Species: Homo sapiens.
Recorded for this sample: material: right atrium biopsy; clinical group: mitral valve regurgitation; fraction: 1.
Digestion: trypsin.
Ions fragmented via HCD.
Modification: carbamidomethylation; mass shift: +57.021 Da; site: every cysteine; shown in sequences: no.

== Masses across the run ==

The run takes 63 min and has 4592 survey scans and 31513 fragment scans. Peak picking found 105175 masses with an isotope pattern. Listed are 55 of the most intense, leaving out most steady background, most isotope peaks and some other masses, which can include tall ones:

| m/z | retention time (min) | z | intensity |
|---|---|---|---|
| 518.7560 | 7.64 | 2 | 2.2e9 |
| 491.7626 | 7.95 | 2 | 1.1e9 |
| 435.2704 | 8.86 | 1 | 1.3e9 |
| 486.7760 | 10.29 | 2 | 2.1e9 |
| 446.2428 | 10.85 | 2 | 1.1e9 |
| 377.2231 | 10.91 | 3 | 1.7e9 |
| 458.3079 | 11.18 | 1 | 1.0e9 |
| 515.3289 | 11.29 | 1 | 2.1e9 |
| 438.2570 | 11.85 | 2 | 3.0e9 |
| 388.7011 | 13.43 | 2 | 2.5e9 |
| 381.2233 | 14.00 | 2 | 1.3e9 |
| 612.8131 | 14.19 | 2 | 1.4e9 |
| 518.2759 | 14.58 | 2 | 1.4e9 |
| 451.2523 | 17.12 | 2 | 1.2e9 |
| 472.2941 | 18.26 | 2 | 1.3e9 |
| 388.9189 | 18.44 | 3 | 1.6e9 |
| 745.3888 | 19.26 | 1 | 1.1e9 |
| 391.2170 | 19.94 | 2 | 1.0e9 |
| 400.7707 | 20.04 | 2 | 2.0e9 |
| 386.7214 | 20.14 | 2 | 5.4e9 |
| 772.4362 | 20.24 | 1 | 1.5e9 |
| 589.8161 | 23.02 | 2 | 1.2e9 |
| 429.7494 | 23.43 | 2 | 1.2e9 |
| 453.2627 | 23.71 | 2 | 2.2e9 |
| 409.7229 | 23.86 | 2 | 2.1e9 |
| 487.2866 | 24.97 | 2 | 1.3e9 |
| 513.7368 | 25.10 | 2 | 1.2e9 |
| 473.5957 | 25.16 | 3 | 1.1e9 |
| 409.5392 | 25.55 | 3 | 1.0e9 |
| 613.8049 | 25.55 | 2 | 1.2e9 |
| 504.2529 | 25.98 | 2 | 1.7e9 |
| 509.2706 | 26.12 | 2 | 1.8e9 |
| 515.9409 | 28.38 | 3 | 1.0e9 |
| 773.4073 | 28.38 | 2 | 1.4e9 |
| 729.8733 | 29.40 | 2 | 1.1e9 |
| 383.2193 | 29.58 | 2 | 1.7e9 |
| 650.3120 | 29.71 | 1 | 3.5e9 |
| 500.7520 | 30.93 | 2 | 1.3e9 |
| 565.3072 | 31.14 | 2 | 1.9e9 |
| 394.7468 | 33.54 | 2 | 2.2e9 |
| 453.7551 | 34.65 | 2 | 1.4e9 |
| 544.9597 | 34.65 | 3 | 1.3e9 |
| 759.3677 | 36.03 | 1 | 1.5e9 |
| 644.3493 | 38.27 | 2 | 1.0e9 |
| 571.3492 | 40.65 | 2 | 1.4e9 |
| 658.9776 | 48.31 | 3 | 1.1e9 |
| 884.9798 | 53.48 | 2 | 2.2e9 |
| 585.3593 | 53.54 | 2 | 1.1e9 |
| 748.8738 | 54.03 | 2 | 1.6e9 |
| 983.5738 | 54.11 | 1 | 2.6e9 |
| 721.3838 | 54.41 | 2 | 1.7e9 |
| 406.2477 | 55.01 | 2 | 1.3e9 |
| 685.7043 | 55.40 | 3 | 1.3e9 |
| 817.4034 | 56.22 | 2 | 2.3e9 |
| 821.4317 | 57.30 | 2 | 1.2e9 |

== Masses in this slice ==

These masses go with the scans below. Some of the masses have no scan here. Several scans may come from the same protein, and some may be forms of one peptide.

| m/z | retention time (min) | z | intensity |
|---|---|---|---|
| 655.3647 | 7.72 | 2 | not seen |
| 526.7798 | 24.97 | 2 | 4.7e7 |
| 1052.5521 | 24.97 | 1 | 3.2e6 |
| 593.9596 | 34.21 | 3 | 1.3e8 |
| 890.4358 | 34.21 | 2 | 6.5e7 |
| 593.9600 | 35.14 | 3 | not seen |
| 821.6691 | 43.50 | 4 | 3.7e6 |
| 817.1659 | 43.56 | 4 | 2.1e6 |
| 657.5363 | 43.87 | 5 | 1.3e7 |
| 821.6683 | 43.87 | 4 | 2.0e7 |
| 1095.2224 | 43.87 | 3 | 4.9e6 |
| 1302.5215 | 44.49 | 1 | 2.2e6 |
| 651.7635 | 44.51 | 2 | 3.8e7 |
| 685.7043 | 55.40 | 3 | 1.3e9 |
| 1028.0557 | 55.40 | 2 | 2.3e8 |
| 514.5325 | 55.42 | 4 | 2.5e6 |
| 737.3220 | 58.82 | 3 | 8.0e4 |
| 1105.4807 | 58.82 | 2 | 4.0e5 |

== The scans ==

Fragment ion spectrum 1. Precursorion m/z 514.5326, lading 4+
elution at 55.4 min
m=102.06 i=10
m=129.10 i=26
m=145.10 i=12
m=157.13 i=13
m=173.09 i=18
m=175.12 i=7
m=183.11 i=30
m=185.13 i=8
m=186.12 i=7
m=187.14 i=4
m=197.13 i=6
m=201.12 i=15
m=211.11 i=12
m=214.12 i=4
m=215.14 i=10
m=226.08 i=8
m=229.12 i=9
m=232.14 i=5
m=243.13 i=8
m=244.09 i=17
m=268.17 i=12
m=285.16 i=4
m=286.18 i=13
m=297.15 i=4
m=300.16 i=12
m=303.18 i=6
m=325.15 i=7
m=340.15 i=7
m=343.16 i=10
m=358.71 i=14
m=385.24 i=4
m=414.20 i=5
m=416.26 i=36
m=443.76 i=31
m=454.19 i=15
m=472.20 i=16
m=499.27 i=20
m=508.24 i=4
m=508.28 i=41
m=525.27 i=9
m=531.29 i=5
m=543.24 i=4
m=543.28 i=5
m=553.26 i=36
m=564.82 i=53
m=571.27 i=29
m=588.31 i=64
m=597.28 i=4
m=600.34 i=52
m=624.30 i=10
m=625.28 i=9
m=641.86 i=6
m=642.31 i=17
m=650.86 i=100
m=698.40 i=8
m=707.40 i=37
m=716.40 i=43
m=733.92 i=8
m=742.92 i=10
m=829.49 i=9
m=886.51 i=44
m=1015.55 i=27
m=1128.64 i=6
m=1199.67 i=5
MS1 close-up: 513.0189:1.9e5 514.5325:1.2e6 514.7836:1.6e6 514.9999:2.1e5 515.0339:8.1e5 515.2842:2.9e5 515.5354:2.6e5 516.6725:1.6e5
Fragment matches: 650.86 -> y13^2, 588.31 -> y6, 564.82 -> y11^2, 600.34 -> y12^2, 886.51 -> y9, 716.40 -> y7, 508.28 -> y10^2, 707.40 -> y14^2, 416.26 -> y4, 553.26 -> b5-H2O, 443.76 -> y9^2, 571.27 -> b5, 1015.55 -> y10, 499.27 -> y10-H2O^2, 173.09 -> int. TA, 244.09 -> int. EN, 642.31 -> b6, 472.20 -> b4, 201.12 -> a2, 454.19 -> b4-H2O, 358.71 -> y7^2, 157.13 -> int. AI-CO, 286.18 -> int. AIT, 145.10 -> int. TA-CO, 300.16 -> int. LEG, 268.17 -> int. AIT-H2O, 211.11 -> b2-H2O, 343.16 -> int. VEN, 215.14 -> int. IT, 624.30 -> b6-H2O, 102.06 -> a1, 742.92 -> y15^2, 625.28 -> b6-NH3, 829.49 -> y8, 229.12 -> b2, 226.08 -> int. EN-H2O, 698.40 -> y7-H2O, 185.13 -> int. AI, 733.92 -> y15-H2O^2, 243.13 -> int. LE, 325.15 -> int. VEN-H2O, 175.12 -> y1, 340.15 -> b3-H2O, 186.12 -> int. KG, 1128.64 -> y11, 641.86 -> y13-H2O^2, 303.18 -> y3, 197.13 -> int. IT-H2O, 232.14 -> y2, 414.20 -> int. ENVA, 543.28 -> a5, 531.29 -> y5, 1199.67 -> y12, 214.12 -> int. NV, 187.14 -> int. IT-CO, 385.24 -> int. VAIT, 285.16 -> int. NVA
Best hit: EVENVAITALEGLKGDLAGR
Est. probability: 99%
Protein: Creatine kinase S-type, mitochondrial (CKMT2, P17540)

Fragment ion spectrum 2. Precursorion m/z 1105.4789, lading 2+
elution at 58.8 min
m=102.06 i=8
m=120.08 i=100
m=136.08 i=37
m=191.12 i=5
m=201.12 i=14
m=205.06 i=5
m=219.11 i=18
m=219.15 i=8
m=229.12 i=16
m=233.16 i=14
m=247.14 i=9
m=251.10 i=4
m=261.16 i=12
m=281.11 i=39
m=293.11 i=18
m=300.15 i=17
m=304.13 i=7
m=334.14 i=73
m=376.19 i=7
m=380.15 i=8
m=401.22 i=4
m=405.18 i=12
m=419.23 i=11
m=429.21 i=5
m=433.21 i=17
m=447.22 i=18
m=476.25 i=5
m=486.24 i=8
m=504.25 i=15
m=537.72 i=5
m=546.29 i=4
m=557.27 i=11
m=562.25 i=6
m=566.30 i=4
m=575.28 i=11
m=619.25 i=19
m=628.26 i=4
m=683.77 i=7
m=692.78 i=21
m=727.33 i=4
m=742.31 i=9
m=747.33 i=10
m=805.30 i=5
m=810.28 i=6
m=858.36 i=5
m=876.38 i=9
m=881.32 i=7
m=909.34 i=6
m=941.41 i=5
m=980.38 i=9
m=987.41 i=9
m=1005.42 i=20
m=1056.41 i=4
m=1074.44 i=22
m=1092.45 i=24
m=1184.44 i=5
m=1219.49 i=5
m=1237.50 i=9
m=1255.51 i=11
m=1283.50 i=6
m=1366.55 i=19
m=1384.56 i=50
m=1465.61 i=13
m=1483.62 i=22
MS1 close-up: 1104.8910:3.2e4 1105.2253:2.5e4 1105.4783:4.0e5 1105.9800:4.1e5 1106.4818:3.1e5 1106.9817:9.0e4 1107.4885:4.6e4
Fragment matches: 120.08 -> imm(F), 334.14 -> int. FAD, 1384.56 -> b13, 281.11 -> y2, 136.08 -> imm(Y), 1092.45 -> b11, 1483.62 -> b14, 1074.44 -> b11-H2O, 1005.42 -> b10, 1366.55 -> b13-H2O, 447.22 -> int. EVFA, 219.11 -> int. FA, 293.11 -> int. YE, 300.15 -> int. ADL, 433.21 -> int. VFAD, 229.12 -> int. EV, 504.25 -> b5, 233.16 -> int. LF-CO, 201.12 -> b2, 1465.61 -> b14-H2O, 261.16 -> int. LF, 405.18 -> b4, 557.27 -> b6-H2O, 575.28 -> b6, 1255.51 -> b12, 747.33 -> b8, 247.14 -> int. VF, 1237.50 -> b12-H2O, 987.41 -> b10-H2O, 876.38 -> b9, 486.24 -> b5-H2O, 219.15 -> int. VF-CO, 380.15 -> int. ESY, 102.06 -> imm(E), 376.19 -> y3-H2O, 304.13 -> int. VGM[Oxidation], 562.25 -> y5-H2O, 205.06 -> int. GM[Oxidation], 858.36 -> b9-H2O, 191.12 -> int. FA-CO, 476.25 -> a5, 727.33 -> y6, 251.10 -> int. SY
Best hit: TVGM[Oxidation]VAGDEESYEVFADLFD
Est. probability: 99%
Protein: Creatine kinase S-type, mitochondrial (CKMT2, P17540)

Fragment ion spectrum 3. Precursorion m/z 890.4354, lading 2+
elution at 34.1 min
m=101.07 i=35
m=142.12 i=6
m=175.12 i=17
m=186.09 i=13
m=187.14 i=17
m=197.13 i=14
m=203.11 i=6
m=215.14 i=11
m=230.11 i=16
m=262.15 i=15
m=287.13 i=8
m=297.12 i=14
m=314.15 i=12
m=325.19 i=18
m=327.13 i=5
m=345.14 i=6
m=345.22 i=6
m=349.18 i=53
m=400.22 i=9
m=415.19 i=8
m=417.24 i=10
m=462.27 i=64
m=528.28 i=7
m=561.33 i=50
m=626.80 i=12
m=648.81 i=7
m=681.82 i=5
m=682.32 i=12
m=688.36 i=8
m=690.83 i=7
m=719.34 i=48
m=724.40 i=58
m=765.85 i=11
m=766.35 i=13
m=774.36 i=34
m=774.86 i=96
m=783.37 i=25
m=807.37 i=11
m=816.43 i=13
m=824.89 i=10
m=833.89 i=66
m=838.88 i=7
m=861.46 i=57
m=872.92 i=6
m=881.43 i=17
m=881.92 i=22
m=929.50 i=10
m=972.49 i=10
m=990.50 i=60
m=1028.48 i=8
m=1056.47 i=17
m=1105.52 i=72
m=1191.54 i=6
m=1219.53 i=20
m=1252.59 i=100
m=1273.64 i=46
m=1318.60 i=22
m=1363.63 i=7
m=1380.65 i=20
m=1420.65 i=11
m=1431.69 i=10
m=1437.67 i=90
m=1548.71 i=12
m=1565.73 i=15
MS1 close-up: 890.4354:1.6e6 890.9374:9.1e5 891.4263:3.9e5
Fragment matches: 1252.59 -> y10, 774.86 -> y13-NH3^2, 1437.67 -> y12, 1105.52 -> y9, 833.89 -> y14^2, 462.27 -> y4, 990.50 -> y8, 724.40 -> y6, 861.46 -> y7, 349.18 -> y3, 561.33 -> y5, 719.34 -> y12^2, 101.07 -> imm(Q), 774.36 -> y13-H2O^2, 783.37 -> y13^2, 881.92 -> p-NH3^2, 1318.60 -> b11, 1380.65 -> y11, 1219.53 -> b10, 325.19 -> b3-H2O, 175.12 -> y1, 1056.47 -> b9, 187.14 -> a2, 881.43 -> p-H2O^2, 230.11 -> int. TQ, 1565.73 -> y13, 262.15 -> y2, 197.13 -> b2-H2O, 186.09 -> int. QG, 626.80 -> y10^2, 1548.71 -> y13-NH3, 314.15 -> int. QGQ, 682.32 -> y11-NH3^2, 215.14 -> b2, 1420.65 -> y12-NH3, 1431.69 -> b12, 824.89 -> y14-H2O^2, 972.49 -> y8-H2O, 400.22 -> b4, 287.13 -> int. TQG, 415.19 -> int. TQGQ, 1028.48 -> a9, 1363.63 -> y11-NH3, 528.28 -> b5, 690.83 -> y11^2, 1191.54 -> a10, 681.82 -> y11-H2O^2
Best hit: ITQGQFDEHYVLSSR
Est. probability: 99%
Protein: Creatine kinase S-type, mitochondrial (CKMT2, P17540)

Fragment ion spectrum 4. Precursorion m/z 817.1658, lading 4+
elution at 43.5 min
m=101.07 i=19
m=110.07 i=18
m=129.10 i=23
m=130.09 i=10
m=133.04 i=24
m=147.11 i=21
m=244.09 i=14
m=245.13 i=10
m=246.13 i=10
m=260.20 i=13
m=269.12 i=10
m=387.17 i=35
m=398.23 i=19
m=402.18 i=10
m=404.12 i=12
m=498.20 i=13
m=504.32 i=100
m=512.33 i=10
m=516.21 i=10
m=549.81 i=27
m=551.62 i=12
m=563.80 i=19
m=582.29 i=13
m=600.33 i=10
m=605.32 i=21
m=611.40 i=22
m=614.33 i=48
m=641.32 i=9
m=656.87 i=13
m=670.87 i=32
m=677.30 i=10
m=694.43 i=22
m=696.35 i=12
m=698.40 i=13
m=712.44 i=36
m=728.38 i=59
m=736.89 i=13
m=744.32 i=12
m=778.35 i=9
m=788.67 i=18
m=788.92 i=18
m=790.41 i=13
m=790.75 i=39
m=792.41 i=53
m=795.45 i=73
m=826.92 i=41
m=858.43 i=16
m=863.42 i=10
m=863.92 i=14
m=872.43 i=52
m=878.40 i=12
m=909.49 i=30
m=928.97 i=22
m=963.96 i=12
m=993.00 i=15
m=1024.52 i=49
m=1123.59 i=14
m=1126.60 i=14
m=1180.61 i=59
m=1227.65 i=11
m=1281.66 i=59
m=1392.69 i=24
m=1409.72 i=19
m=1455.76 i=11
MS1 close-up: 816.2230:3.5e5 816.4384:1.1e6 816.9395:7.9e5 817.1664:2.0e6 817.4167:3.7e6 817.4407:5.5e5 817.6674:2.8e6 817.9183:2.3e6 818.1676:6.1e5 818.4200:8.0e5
Fragment matches: 504.32 -> y4, 795.45 -> y7, 728.38 -> b13^2, 1281.66 -> y12, 1180.61 -> y11, 792.41 -> b14^2, 872.43 -> b15^2, 1024.52 -> y9, 614.33 -> b11^2, 712.44 -> b6, 670.87 -> b12^2, 909.49 -> y8, 1392.69 -> y13-NH3, 133.04 -> imm(C(cam)), 129.10 -> y1-H2O, 928.97 -> b16^2, 694.43 -> b6-H2O, 611.40 -> b5, 605.32 -> b11-H2O^2, 147.11 -> y1, 101.07 -> imm(Q), 398.23 -> y7^2, 563.80 -> b10^2, 1409.72 -> y13, 110.07 -> imm(H), 993.00 -> b17^2, 1126.60 -> b10, 244.09 -> int. DQ, 1123.59 -> y10, 863.92 -> b15-NH3^2, 698.40 -> y6, 260.20 -> y2, 696.35 -> y13-H2O^2, 404.12 -> int. DQC, 1227.65 -> b11, 1455.76 -> b13, 863.42 -> b15-H2O^2, 245.13 -> int. PF, 269.12 -> int. NPG, 130.09 -> y1-NH3, 512.33 -> b4, 402.18 -> int. QCI, 516.21 -> int. PN[Ammonia-loss]GYT
Best hit: LRNKVTPN[Ammonia-loss]GYTLDQCIQTGVDNPGHPFIK
Est. probability: 70%
Protein: Creatine kinase S-type, mitochondrial (CKMT2, P17540), if the peptide is right

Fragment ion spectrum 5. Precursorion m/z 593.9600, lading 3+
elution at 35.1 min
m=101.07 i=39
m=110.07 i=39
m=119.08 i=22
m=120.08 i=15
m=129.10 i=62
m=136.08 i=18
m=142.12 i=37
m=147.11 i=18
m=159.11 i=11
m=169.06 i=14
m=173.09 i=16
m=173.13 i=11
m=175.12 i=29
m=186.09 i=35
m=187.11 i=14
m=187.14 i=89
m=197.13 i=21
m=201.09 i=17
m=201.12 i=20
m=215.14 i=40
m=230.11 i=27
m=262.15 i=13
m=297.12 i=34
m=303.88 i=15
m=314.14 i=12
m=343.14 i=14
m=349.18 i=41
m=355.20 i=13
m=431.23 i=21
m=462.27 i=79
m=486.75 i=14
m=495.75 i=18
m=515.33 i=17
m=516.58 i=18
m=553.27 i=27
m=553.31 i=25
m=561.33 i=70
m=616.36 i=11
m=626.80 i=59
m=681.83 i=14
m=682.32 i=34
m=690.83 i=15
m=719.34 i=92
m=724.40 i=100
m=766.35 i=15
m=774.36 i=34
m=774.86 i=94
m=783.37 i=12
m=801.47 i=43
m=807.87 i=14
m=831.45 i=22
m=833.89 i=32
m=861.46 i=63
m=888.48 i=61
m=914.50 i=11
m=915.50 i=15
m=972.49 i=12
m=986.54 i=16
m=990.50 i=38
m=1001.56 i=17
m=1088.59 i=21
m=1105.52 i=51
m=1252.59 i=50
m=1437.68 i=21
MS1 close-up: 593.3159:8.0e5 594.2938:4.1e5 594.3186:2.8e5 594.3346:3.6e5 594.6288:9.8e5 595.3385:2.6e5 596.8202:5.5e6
The same neutral mass as scan 3, at another charge. Recurring here: that scan's y9, y10, y10^2, y11^2, y12, y12^2, y13^2 and y14^2.
Fragment matches: 724.40 -> y6, 774.86 -> y13-NH3^2, 719.34 -> y12^2, 187.14 -> a2, 462.27 -> y4, 561.33 -> y5, 861.46 -> y7, 626.80 -> y10^2, 1105.52 -> y9, 1252.59 -> y10, 349.18 -> y3, 215.14 -> b2, 101.07 -> imm(Q), 110.07 -> imm(H), 990.50 -> y8, 186.09 -> int. QG, 774.36 -> y13-H2O^2, 682.32 -> y11-NH3^2, 833.89 -> y14^2, 175.12 -> y1, 230.11 -> int. TQ, 553.27 -> y9^2, 431.23 -> y7^2, 1437.68 -> y12, 197.13 -> b2-H2O, 201.12 -> int. LS, 495.75 -> y8^2, 136.08 -> imm(Y), 120.08 -> imm(F), 690.83 -> y11^2, 681.83 -> y11-H2O^2, 486.75 -> y8-H2O^2, 262.15 -> y2, 314.14 -> int. QGQ, 783.37 -> y13^2, 972.49 -> y8-H2O, 173.13 -> int. LS-CO
Best hit: ITQGQFDEHYVLSSR
Est. probability: 99%
Protein: Creatine kinase S-type, mitochondrial (CKMT2, P17540)

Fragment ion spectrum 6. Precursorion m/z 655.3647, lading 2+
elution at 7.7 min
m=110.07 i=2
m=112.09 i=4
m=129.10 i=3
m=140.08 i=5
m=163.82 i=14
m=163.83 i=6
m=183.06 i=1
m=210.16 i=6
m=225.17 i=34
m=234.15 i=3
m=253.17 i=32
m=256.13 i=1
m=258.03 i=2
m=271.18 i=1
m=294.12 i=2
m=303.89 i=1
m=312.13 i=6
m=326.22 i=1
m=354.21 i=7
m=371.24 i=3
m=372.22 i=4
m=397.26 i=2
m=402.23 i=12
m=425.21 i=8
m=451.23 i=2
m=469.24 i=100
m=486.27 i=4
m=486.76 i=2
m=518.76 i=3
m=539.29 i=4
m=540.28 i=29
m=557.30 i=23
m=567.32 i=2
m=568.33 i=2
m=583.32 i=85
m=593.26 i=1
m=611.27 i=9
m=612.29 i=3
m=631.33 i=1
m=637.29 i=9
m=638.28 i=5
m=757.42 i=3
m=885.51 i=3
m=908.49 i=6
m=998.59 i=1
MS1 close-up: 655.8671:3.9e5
Fragment matches: 402.23 -> y4, 425.21 -> b4, 908.49 -> b9, 312.13 -> b3, 885.51 -> y9, 757.42 -> y8, 129.10 -> y1-H2O, 234.15 -> y2, 568.33 -> y11^2, 294.12 -> b3-H2O, 110.07 -> imm(H), 998.59 -> y10
Best hit: SSHLKGQAVPASK
Est. probability: 90%
Protein: Synaptopodin (SYNPO, Q8N3V7)

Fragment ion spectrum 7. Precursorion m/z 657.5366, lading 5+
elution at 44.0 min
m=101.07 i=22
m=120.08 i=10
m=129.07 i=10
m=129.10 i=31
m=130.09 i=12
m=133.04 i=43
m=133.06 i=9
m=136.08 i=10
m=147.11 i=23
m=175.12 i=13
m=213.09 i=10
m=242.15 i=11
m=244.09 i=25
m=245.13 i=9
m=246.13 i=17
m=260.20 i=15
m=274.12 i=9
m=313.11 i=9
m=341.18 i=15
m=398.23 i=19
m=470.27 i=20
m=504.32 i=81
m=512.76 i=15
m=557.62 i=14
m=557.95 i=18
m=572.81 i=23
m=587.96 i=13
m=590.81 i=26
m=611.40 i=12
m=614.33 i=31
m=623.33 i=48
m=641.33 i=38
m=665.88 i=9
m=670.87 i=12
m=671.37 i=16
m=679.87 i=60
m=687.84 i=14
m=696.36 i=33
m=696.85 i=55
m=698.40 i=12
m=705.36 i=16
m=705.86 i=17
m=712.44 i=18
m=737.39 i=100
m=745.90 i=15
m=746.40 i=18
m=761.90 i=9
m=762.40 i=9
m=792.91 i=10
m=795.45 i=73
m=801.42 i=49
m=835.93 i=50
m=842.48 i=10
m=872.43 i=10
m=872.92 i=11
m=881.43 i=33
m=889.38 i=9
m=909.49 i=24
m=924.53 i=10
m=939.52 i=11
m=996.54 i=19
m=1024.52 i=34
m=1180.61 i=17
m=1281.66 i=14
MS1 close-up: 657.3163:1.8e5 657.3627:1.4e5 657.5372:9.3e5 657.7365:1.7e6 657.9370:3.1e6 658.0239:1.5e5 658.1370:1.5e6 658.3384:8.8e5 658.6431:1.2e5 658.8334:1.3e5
Fragment matches: 737.39 -> b13^2, 504.32 -> y4, 795.45 -> y7, 679.87 -> b12^2, 696.85 -> y13-NH3^2, 801.42 -> b14^2, 623.33 -> b11^2, 133.04 -> imm(C(cam)), 641.33 -> y12^2, 1024.52 -> y9, 881.43 -> b15^2, 696.36 -> y13-H2O^2, 129.10 -> y1-H2O, 614.33 -> b11-H2O^2, 590.81 -> y11^2, 244.09 -> int. DQ, 909.49 -> y8, 572.81 -> b10^2, 147.11 -> y1, 101.07 -> imm(Q), 398.23 -> y7^2, 712.44 -> b6, 1180.61 -> y11, 246.13 -> int. CI-CO, 705.86 -> y13^2 13C, 671.37 -> b12-H2O^2 13C, 705.36 -> y13^2, 512.76 -> y9^2, 260.20 -> y2, 1281.66 -> y12, 587.96 -> b15^3, 611.40 -> b5, 130.09 -> y1-NH3, 670.87 -> b12-H2O^2, 698.40 -> y6, 242.15 -> int. IQ, 872.92 -> b15-NH3^2, 120.08 -> imm(F), 213.09 -> int. PN[Deamidated], 924.53 -> b8, 136.08 -> imm(Y), 792.91 -> b14-NH3^2, 872.43 -> b15-H2O^2, 245.13 -> int. PF, 762.40 -> y14^2 13C, 761.90 -> y14^2, 274.12 -> int. CI
Best hit: LRNKVTPN[Deamidated]GYTLDQCIQTGVDNPGHPFIK
Est. probability: 98%
Protein: Creatine kinase S-type, mitochondrial (CKMT2, P17540)

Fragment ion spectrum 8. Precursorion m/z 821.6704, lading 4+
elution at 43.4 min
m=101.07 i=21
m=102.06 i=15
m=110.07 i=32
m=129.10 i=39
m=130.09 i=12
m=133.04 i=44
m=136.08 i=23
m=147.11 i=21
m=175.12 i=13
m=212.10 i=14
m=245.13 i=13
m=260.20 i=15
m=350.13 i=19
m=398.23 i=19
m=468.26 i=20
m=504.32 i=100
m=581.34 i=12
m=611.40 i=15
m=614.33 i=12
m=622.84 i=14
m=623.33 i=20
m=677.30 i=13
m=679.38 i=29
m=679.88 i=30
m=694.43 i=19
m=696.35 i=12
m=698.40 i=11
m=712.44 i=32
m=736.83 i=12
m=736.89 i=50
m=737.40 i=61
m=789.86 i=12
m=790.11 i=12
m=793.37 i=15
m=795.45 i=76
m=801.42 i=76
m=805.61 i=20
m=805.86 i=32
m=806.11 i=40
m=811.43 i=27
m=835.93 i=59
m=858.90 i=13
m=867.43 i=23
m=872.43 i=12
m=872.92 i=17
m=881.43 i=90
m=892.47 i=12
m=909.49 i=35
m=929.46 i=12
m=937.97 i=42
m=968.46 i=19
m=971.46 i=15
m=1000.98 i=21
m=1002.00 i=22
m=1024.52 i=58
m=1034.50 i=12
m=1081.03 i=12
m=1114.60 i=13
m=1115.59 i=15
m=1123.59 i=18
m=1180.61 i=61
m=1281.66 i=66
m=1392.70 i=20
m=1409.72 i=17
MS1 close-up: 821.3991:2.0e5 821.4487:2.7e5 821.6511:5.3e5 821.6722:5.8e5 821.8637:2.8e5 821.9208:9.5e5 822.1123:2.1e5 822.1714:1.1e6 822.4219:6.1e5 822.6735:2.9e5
The same neutral mass as scan 7, at another charge. The peaks in common include scan 7's y4, y6, y7, y7^2, y8, y9, y11 and y12.
Fragment matches: 504.32 -> y4, 881.43 -> b15^2, 801.42 -> b14^2, 795.45 -> y7, 1281.66 -> y12, 1180.61 -> y11, 1024.52 -> y9, 133.04 -> imm(C(cam)), 937.97 -> b16^2, 129.10 -> y1-H2O, 909.49 -> y8, 110.07 -> imm(H), 712.44 -> b6, 679.88 -> b12^2, 136.08 -> imm(Y), 1002.00 -> b17^2, 147.11 -> y1, 101.07 -> imm(Q), 623.33 -> b11^2, 1392.70 -> y13-NH3, 694.43 -> b6-H2O, 398.23 -> y7^2, 1123.59 -> y10, 1409.72 -> y13, 872.92 -> b15-NH3^2, 260.20 -> y2, 611.40 -> b5, 212.10 -> int. NP, 245.13 -> int. PF, 696.35 -> y13-H2O^2, 892.47 -> y8-NH3, 1081.03 -> b19^2, 614.33 -> b11-H2O^2, 130.09 -> y1-NH3, 872.43 -> b15-H2O^2, 929.46 -> b16-NH3^2, 698.40 -> y6
Best hit: LRNKVTPN[Deamidated]GYTLDQCIQTGVDNPGHPFIK
Est. probability: 65%
Alternative assignments: LRNKVTPNGYTLDQ[Deamidated]CIQTGVDNPGHPFIK, probability 30%
Protein: Creatine kinase S-type, mitochondrial (CKMT2, P17540)

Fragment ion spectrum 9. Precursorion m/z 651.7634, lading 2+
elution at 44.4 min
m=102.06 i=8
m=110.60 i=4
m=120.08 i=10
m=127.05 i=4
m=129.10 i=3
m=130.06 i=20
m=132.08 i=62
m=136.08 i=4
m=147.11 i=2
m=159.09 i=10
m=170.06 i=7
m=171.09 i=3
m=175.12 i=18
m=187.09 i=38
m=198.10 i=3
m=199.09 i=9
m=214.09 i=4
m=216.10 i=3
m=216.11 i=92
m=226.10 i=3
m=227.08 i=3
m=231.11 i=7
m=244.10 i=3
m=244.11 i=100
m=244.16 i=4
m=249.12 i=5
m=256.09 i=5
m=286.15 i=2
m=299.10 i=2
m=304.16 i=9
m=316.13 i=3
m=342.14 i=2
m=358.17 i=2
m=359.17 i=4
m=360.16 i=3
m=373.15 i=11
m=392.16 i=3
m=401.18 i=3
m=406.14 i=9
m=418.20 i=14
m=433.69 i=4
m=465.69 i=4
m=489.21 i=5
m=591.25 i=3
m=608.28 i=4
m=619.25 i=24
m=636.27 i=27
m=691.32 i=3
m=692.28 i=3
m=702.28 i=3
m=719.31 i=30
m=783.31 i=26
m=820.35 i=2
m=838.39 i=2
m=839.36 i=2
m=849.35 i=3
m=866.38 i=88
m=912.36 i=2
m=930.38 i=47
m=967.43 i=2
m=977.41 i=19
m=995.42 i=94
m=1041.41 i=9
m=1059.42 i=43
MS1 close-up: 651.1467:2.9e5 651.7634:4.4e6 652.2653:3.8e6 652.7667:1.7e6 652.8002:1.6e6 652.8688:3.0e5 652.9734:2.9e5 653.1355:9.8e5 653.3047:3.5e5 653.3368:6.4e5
Fragment matches: 244.11 -> b2, 995.42 -> y7-CH4SO, 216.11 -> a2, 866.38 -> y6-CH4SO, 930.38 -> y6, 1059.42 -> y7, 719.31 -> y5-CH4SO, 636.27 -> y4, 783.31 -> y5, 619.25 -> y4-NH3, 175.12 -> y1, 418.20 -> y3, 373.15 -> b3, 120.08 -> imm(F), 159.09 -> imm(W), 1041.41 -> y7-H2O, 304.16 -> y2, 102.06 -> imm(E), 465.69 -> y6^2, 433.69 -> y6-CH4SO^2, 226.10 -> b2-H2O, 401.18 -> y3-NH3, 360.16 -> y5-CH4SO^2, 316.13 -> int. WE, 392.16 -> y5^2, 912.36 -> y6-H2O, 286.15 -> y2-H2O
Best hit: GWEFM[Oxidation]W[Dioxidation]NER
Est. probability: 90%
Protein: Creatine kinase S-type, mitochondrial (CKMT2, P17540) (or a close relative)

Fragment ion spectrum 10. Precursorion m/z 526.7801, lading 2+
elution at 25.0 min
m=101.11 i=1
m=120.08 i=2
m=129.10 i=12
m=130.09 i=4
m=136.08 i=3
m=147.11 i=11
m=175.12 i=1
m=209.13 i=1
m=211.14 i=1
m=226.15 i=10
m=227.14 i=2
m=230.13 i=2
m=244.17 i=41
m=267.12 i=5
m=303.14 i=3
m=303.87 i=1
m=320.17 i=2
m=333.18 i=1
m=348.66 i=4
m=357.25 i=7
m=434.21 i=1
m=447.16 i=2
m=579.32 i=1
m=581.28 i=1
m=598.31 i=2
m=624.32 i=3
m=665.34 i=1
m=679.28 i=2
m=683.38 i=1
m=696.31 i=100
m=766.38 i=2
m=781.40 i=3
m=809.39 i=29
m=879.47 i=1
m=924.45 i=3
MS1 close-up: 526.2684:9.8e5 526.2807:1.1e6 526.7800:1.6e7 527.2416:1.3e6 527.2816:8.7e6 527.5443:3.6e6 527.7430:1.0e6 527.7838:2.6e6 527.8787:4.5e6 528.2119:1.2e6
Fragment matches: 696.31 -> b5, 244.17 -> y2, 809.39 -> b6, 129.10 -> y1-H2O, 147.11 -> y1, 226.15 -> y2-H2O, 357.25 -> y3, 348.66 -> b5^2, 130.09 -> y1-NH3, 781.40 -> a6, 136.08 -> imm(Y), 303.14 -> b2-NH3, 679.28 -> b5-NH3, 227.14 -> y2-NH3, 320.17 -> b2, 120.08 -> imm(F), 101.11 -> imm(K), 581.28 -> b4, 211.14 -> int. IP, 434.21 -> b3
Best hit: YRNFDIPK
Est. probability: 99%
Protein: Chloride intracellular channel protein 4 (CLIC4, Q9Y696)

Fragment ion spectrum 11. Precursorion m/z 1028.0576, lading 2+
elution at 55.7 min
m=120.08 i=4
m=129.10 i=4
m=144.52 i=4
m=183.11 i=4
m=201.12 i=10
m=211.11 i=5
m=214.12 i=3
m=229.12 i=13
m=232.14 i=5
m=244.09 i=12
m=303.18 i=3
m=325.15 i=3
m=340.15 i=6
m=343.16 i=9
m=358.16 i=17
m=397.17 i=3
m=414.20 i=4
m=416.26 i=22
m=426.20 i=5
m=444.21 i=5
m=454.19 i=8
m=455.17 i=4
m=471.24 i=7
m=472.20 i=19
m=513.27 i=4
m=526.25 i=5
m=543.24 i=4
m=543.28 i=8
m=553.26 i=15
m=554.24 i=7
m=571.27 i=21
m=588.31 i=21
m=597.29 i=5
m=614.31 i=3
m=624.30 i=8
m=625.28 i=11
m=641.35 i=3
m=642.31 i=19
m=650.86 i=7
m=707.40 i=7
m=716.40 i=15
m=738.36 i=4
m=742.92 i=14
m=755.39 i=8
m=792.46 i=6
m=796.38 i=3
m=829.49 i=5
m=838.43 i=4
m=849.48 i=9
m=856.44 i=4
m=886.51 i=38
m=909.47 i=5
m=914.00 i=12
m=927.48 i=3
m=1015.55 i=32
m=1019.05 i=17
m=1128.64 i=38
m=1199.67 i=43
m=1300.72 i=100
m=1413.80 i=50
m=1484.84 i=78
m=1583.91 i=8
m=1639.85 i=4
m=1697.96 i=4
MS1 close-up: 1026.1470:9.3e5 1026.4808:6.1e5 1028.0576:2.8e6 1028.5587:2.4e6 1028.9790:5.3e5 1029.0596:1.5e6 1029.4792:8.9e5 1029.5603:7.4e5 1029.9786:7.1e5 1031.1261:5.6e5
Same neutral mass as scan 1, at another charge and at about the same time. Recurring here: scan 1's y8, y9, y10, y11, y12, y13^2, y14^2 and y15^2.
Fragment matches: 1300.72 -> y13, 1484.84 -> y15, 1413.80 -> y14, 1199.67 -> y12, 886.51 -> y9, 1128.64 -> y11, 1015.55 -> y10, 416.26 -> y4, 571.27 -> b5, 588.31 -> y6, 472.20 -> b4, 642.31 -> b6, 1019.05 -> p-H2O^2, 358.16 -> b3, 716.40 -> y7, 553.26 -> b5-H2O, 742.92 -> y15^2, 229.12 -> b2, 244.09 -> int. EN, 914.00 -> y18^2, 625.28 -> b6-NH3, 201.12 -> a2, 343.16 -> int. VEN, 849.48 -> y17^2, 454.19 -> b4-H2O, 1583.91 -> y16, 624.30 -> b6-H2O, 543.28 -> a5, 755.39 -> b7, 554.24 -> b5-NH3, 707.40 -> y14^2, 650.86 -> y13^2, 792.46 -> y16^2, 340.15 -> b3-H2O, 211.11 -> b2-H2O, 909.47 -> b9-H2O, 829.49 -> y8, 232.14 -> y2, 444.21 -> a4, 738.36 -> b7-NH3, 414.20 -> int. ENVA, 856.44 -> b8, 1697.96 -> y17, 455.17 -> b4-NH3, 1639.85 -> b16, 838.43 -> b8-H2O, 214.12 -> int. NV, 303.18 -> y3, 614.31 -> a6, 927.48 -> b9, 325.15 -> int. VEN-H2O
Best hit: EVENVAITALEGLKGDLAGR
Est. probability: 99%
Protein: Creatine kinase S-type, mitochondrial (CKMT2, P17540)

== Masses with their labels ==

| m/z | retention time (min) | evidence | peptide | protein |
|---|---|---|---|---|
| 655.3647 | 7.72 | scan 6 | SSHLKGQAVPASK | SYNPO |
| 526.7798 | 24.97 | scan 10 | YRNFDIPK | CLIC4 |
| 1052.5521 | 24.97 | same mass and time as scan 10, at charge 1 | YRNFDIPK | CLIC4 |
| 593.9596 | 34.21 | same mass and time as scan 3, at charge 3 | ITQGQFDEHYVLSSR | CKMT2 |
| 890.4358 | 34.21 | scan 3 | ITQGQFDEHYVLSSR | CKMT2 |
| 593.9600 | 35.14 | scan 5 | ITQGQFDEHYVLSSR | CKMT2 |
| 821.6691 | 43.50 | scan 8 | LRNKVTPN[Deamidated]GYTLDQCIQTGVDNPGHPFIK (site uncertain) | CKMT2 |
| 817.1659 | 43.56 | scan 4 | LRNKVTPN[Ammonia-loss]GYTLDQCIQTGVDNPGHPFIK (uncertain) | CKMT2, if the peptide is right |
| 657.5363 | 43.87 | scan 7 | LRNKVTPN[Deamidated]GYTLDQCIQTGVDNPGHPFIK | CKMT2 |
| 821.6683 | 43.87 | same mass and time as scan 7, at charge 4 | LRNKVTPN[Deamidated]GYTLDQCIQTGVDNPGHPFIK | CKMT2 |
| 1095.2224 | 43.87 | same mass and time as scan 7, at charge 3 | LRNKVTPN[Deamidated]GYTLDQCIQTGVDNPGHPFIK | CKMT2 |
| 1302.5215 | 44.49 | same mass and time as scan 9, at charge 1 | GWEFM[Oxidation]W[Dioxidation]NER | CKMT2 (or a close relative) |
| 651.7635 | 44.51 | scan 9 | GWEFM[Oxidation]W[Dioxidation]NER | CKMT2 (or a close relative) |
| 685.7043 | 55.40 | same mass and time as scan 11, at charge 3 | EVENVAITALEGLKGDLAGR | CKMT2 |
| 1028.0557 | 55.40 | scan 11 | EVENVAITALEGLKGDLAGR | CKMT2 |
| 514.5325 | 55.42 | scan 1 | EVENVAITALEGLKGDLAGR | CKMT2 |
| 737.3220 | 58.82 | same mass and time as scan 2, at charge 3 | TVGM[Oxidation]VAGDEESYEVFADLFD | CKMT2 |
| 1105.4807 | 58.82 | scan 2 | TVGM[Oxidation]VAGDEESYEVFADLFD | CKMT2 |

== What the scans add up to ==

- Scans 1, 2, 3, 5, 7, 8, 9 and 11: 5 peptides of Creatine kinase S-type, mitochondrial (CKMT2, P17540). These scans cover residues 76-124, 150-164, 187-206 and 302-310 of its 419 residues. 1 of the peptides could also come from a close relative. Scan 4 may belong here too.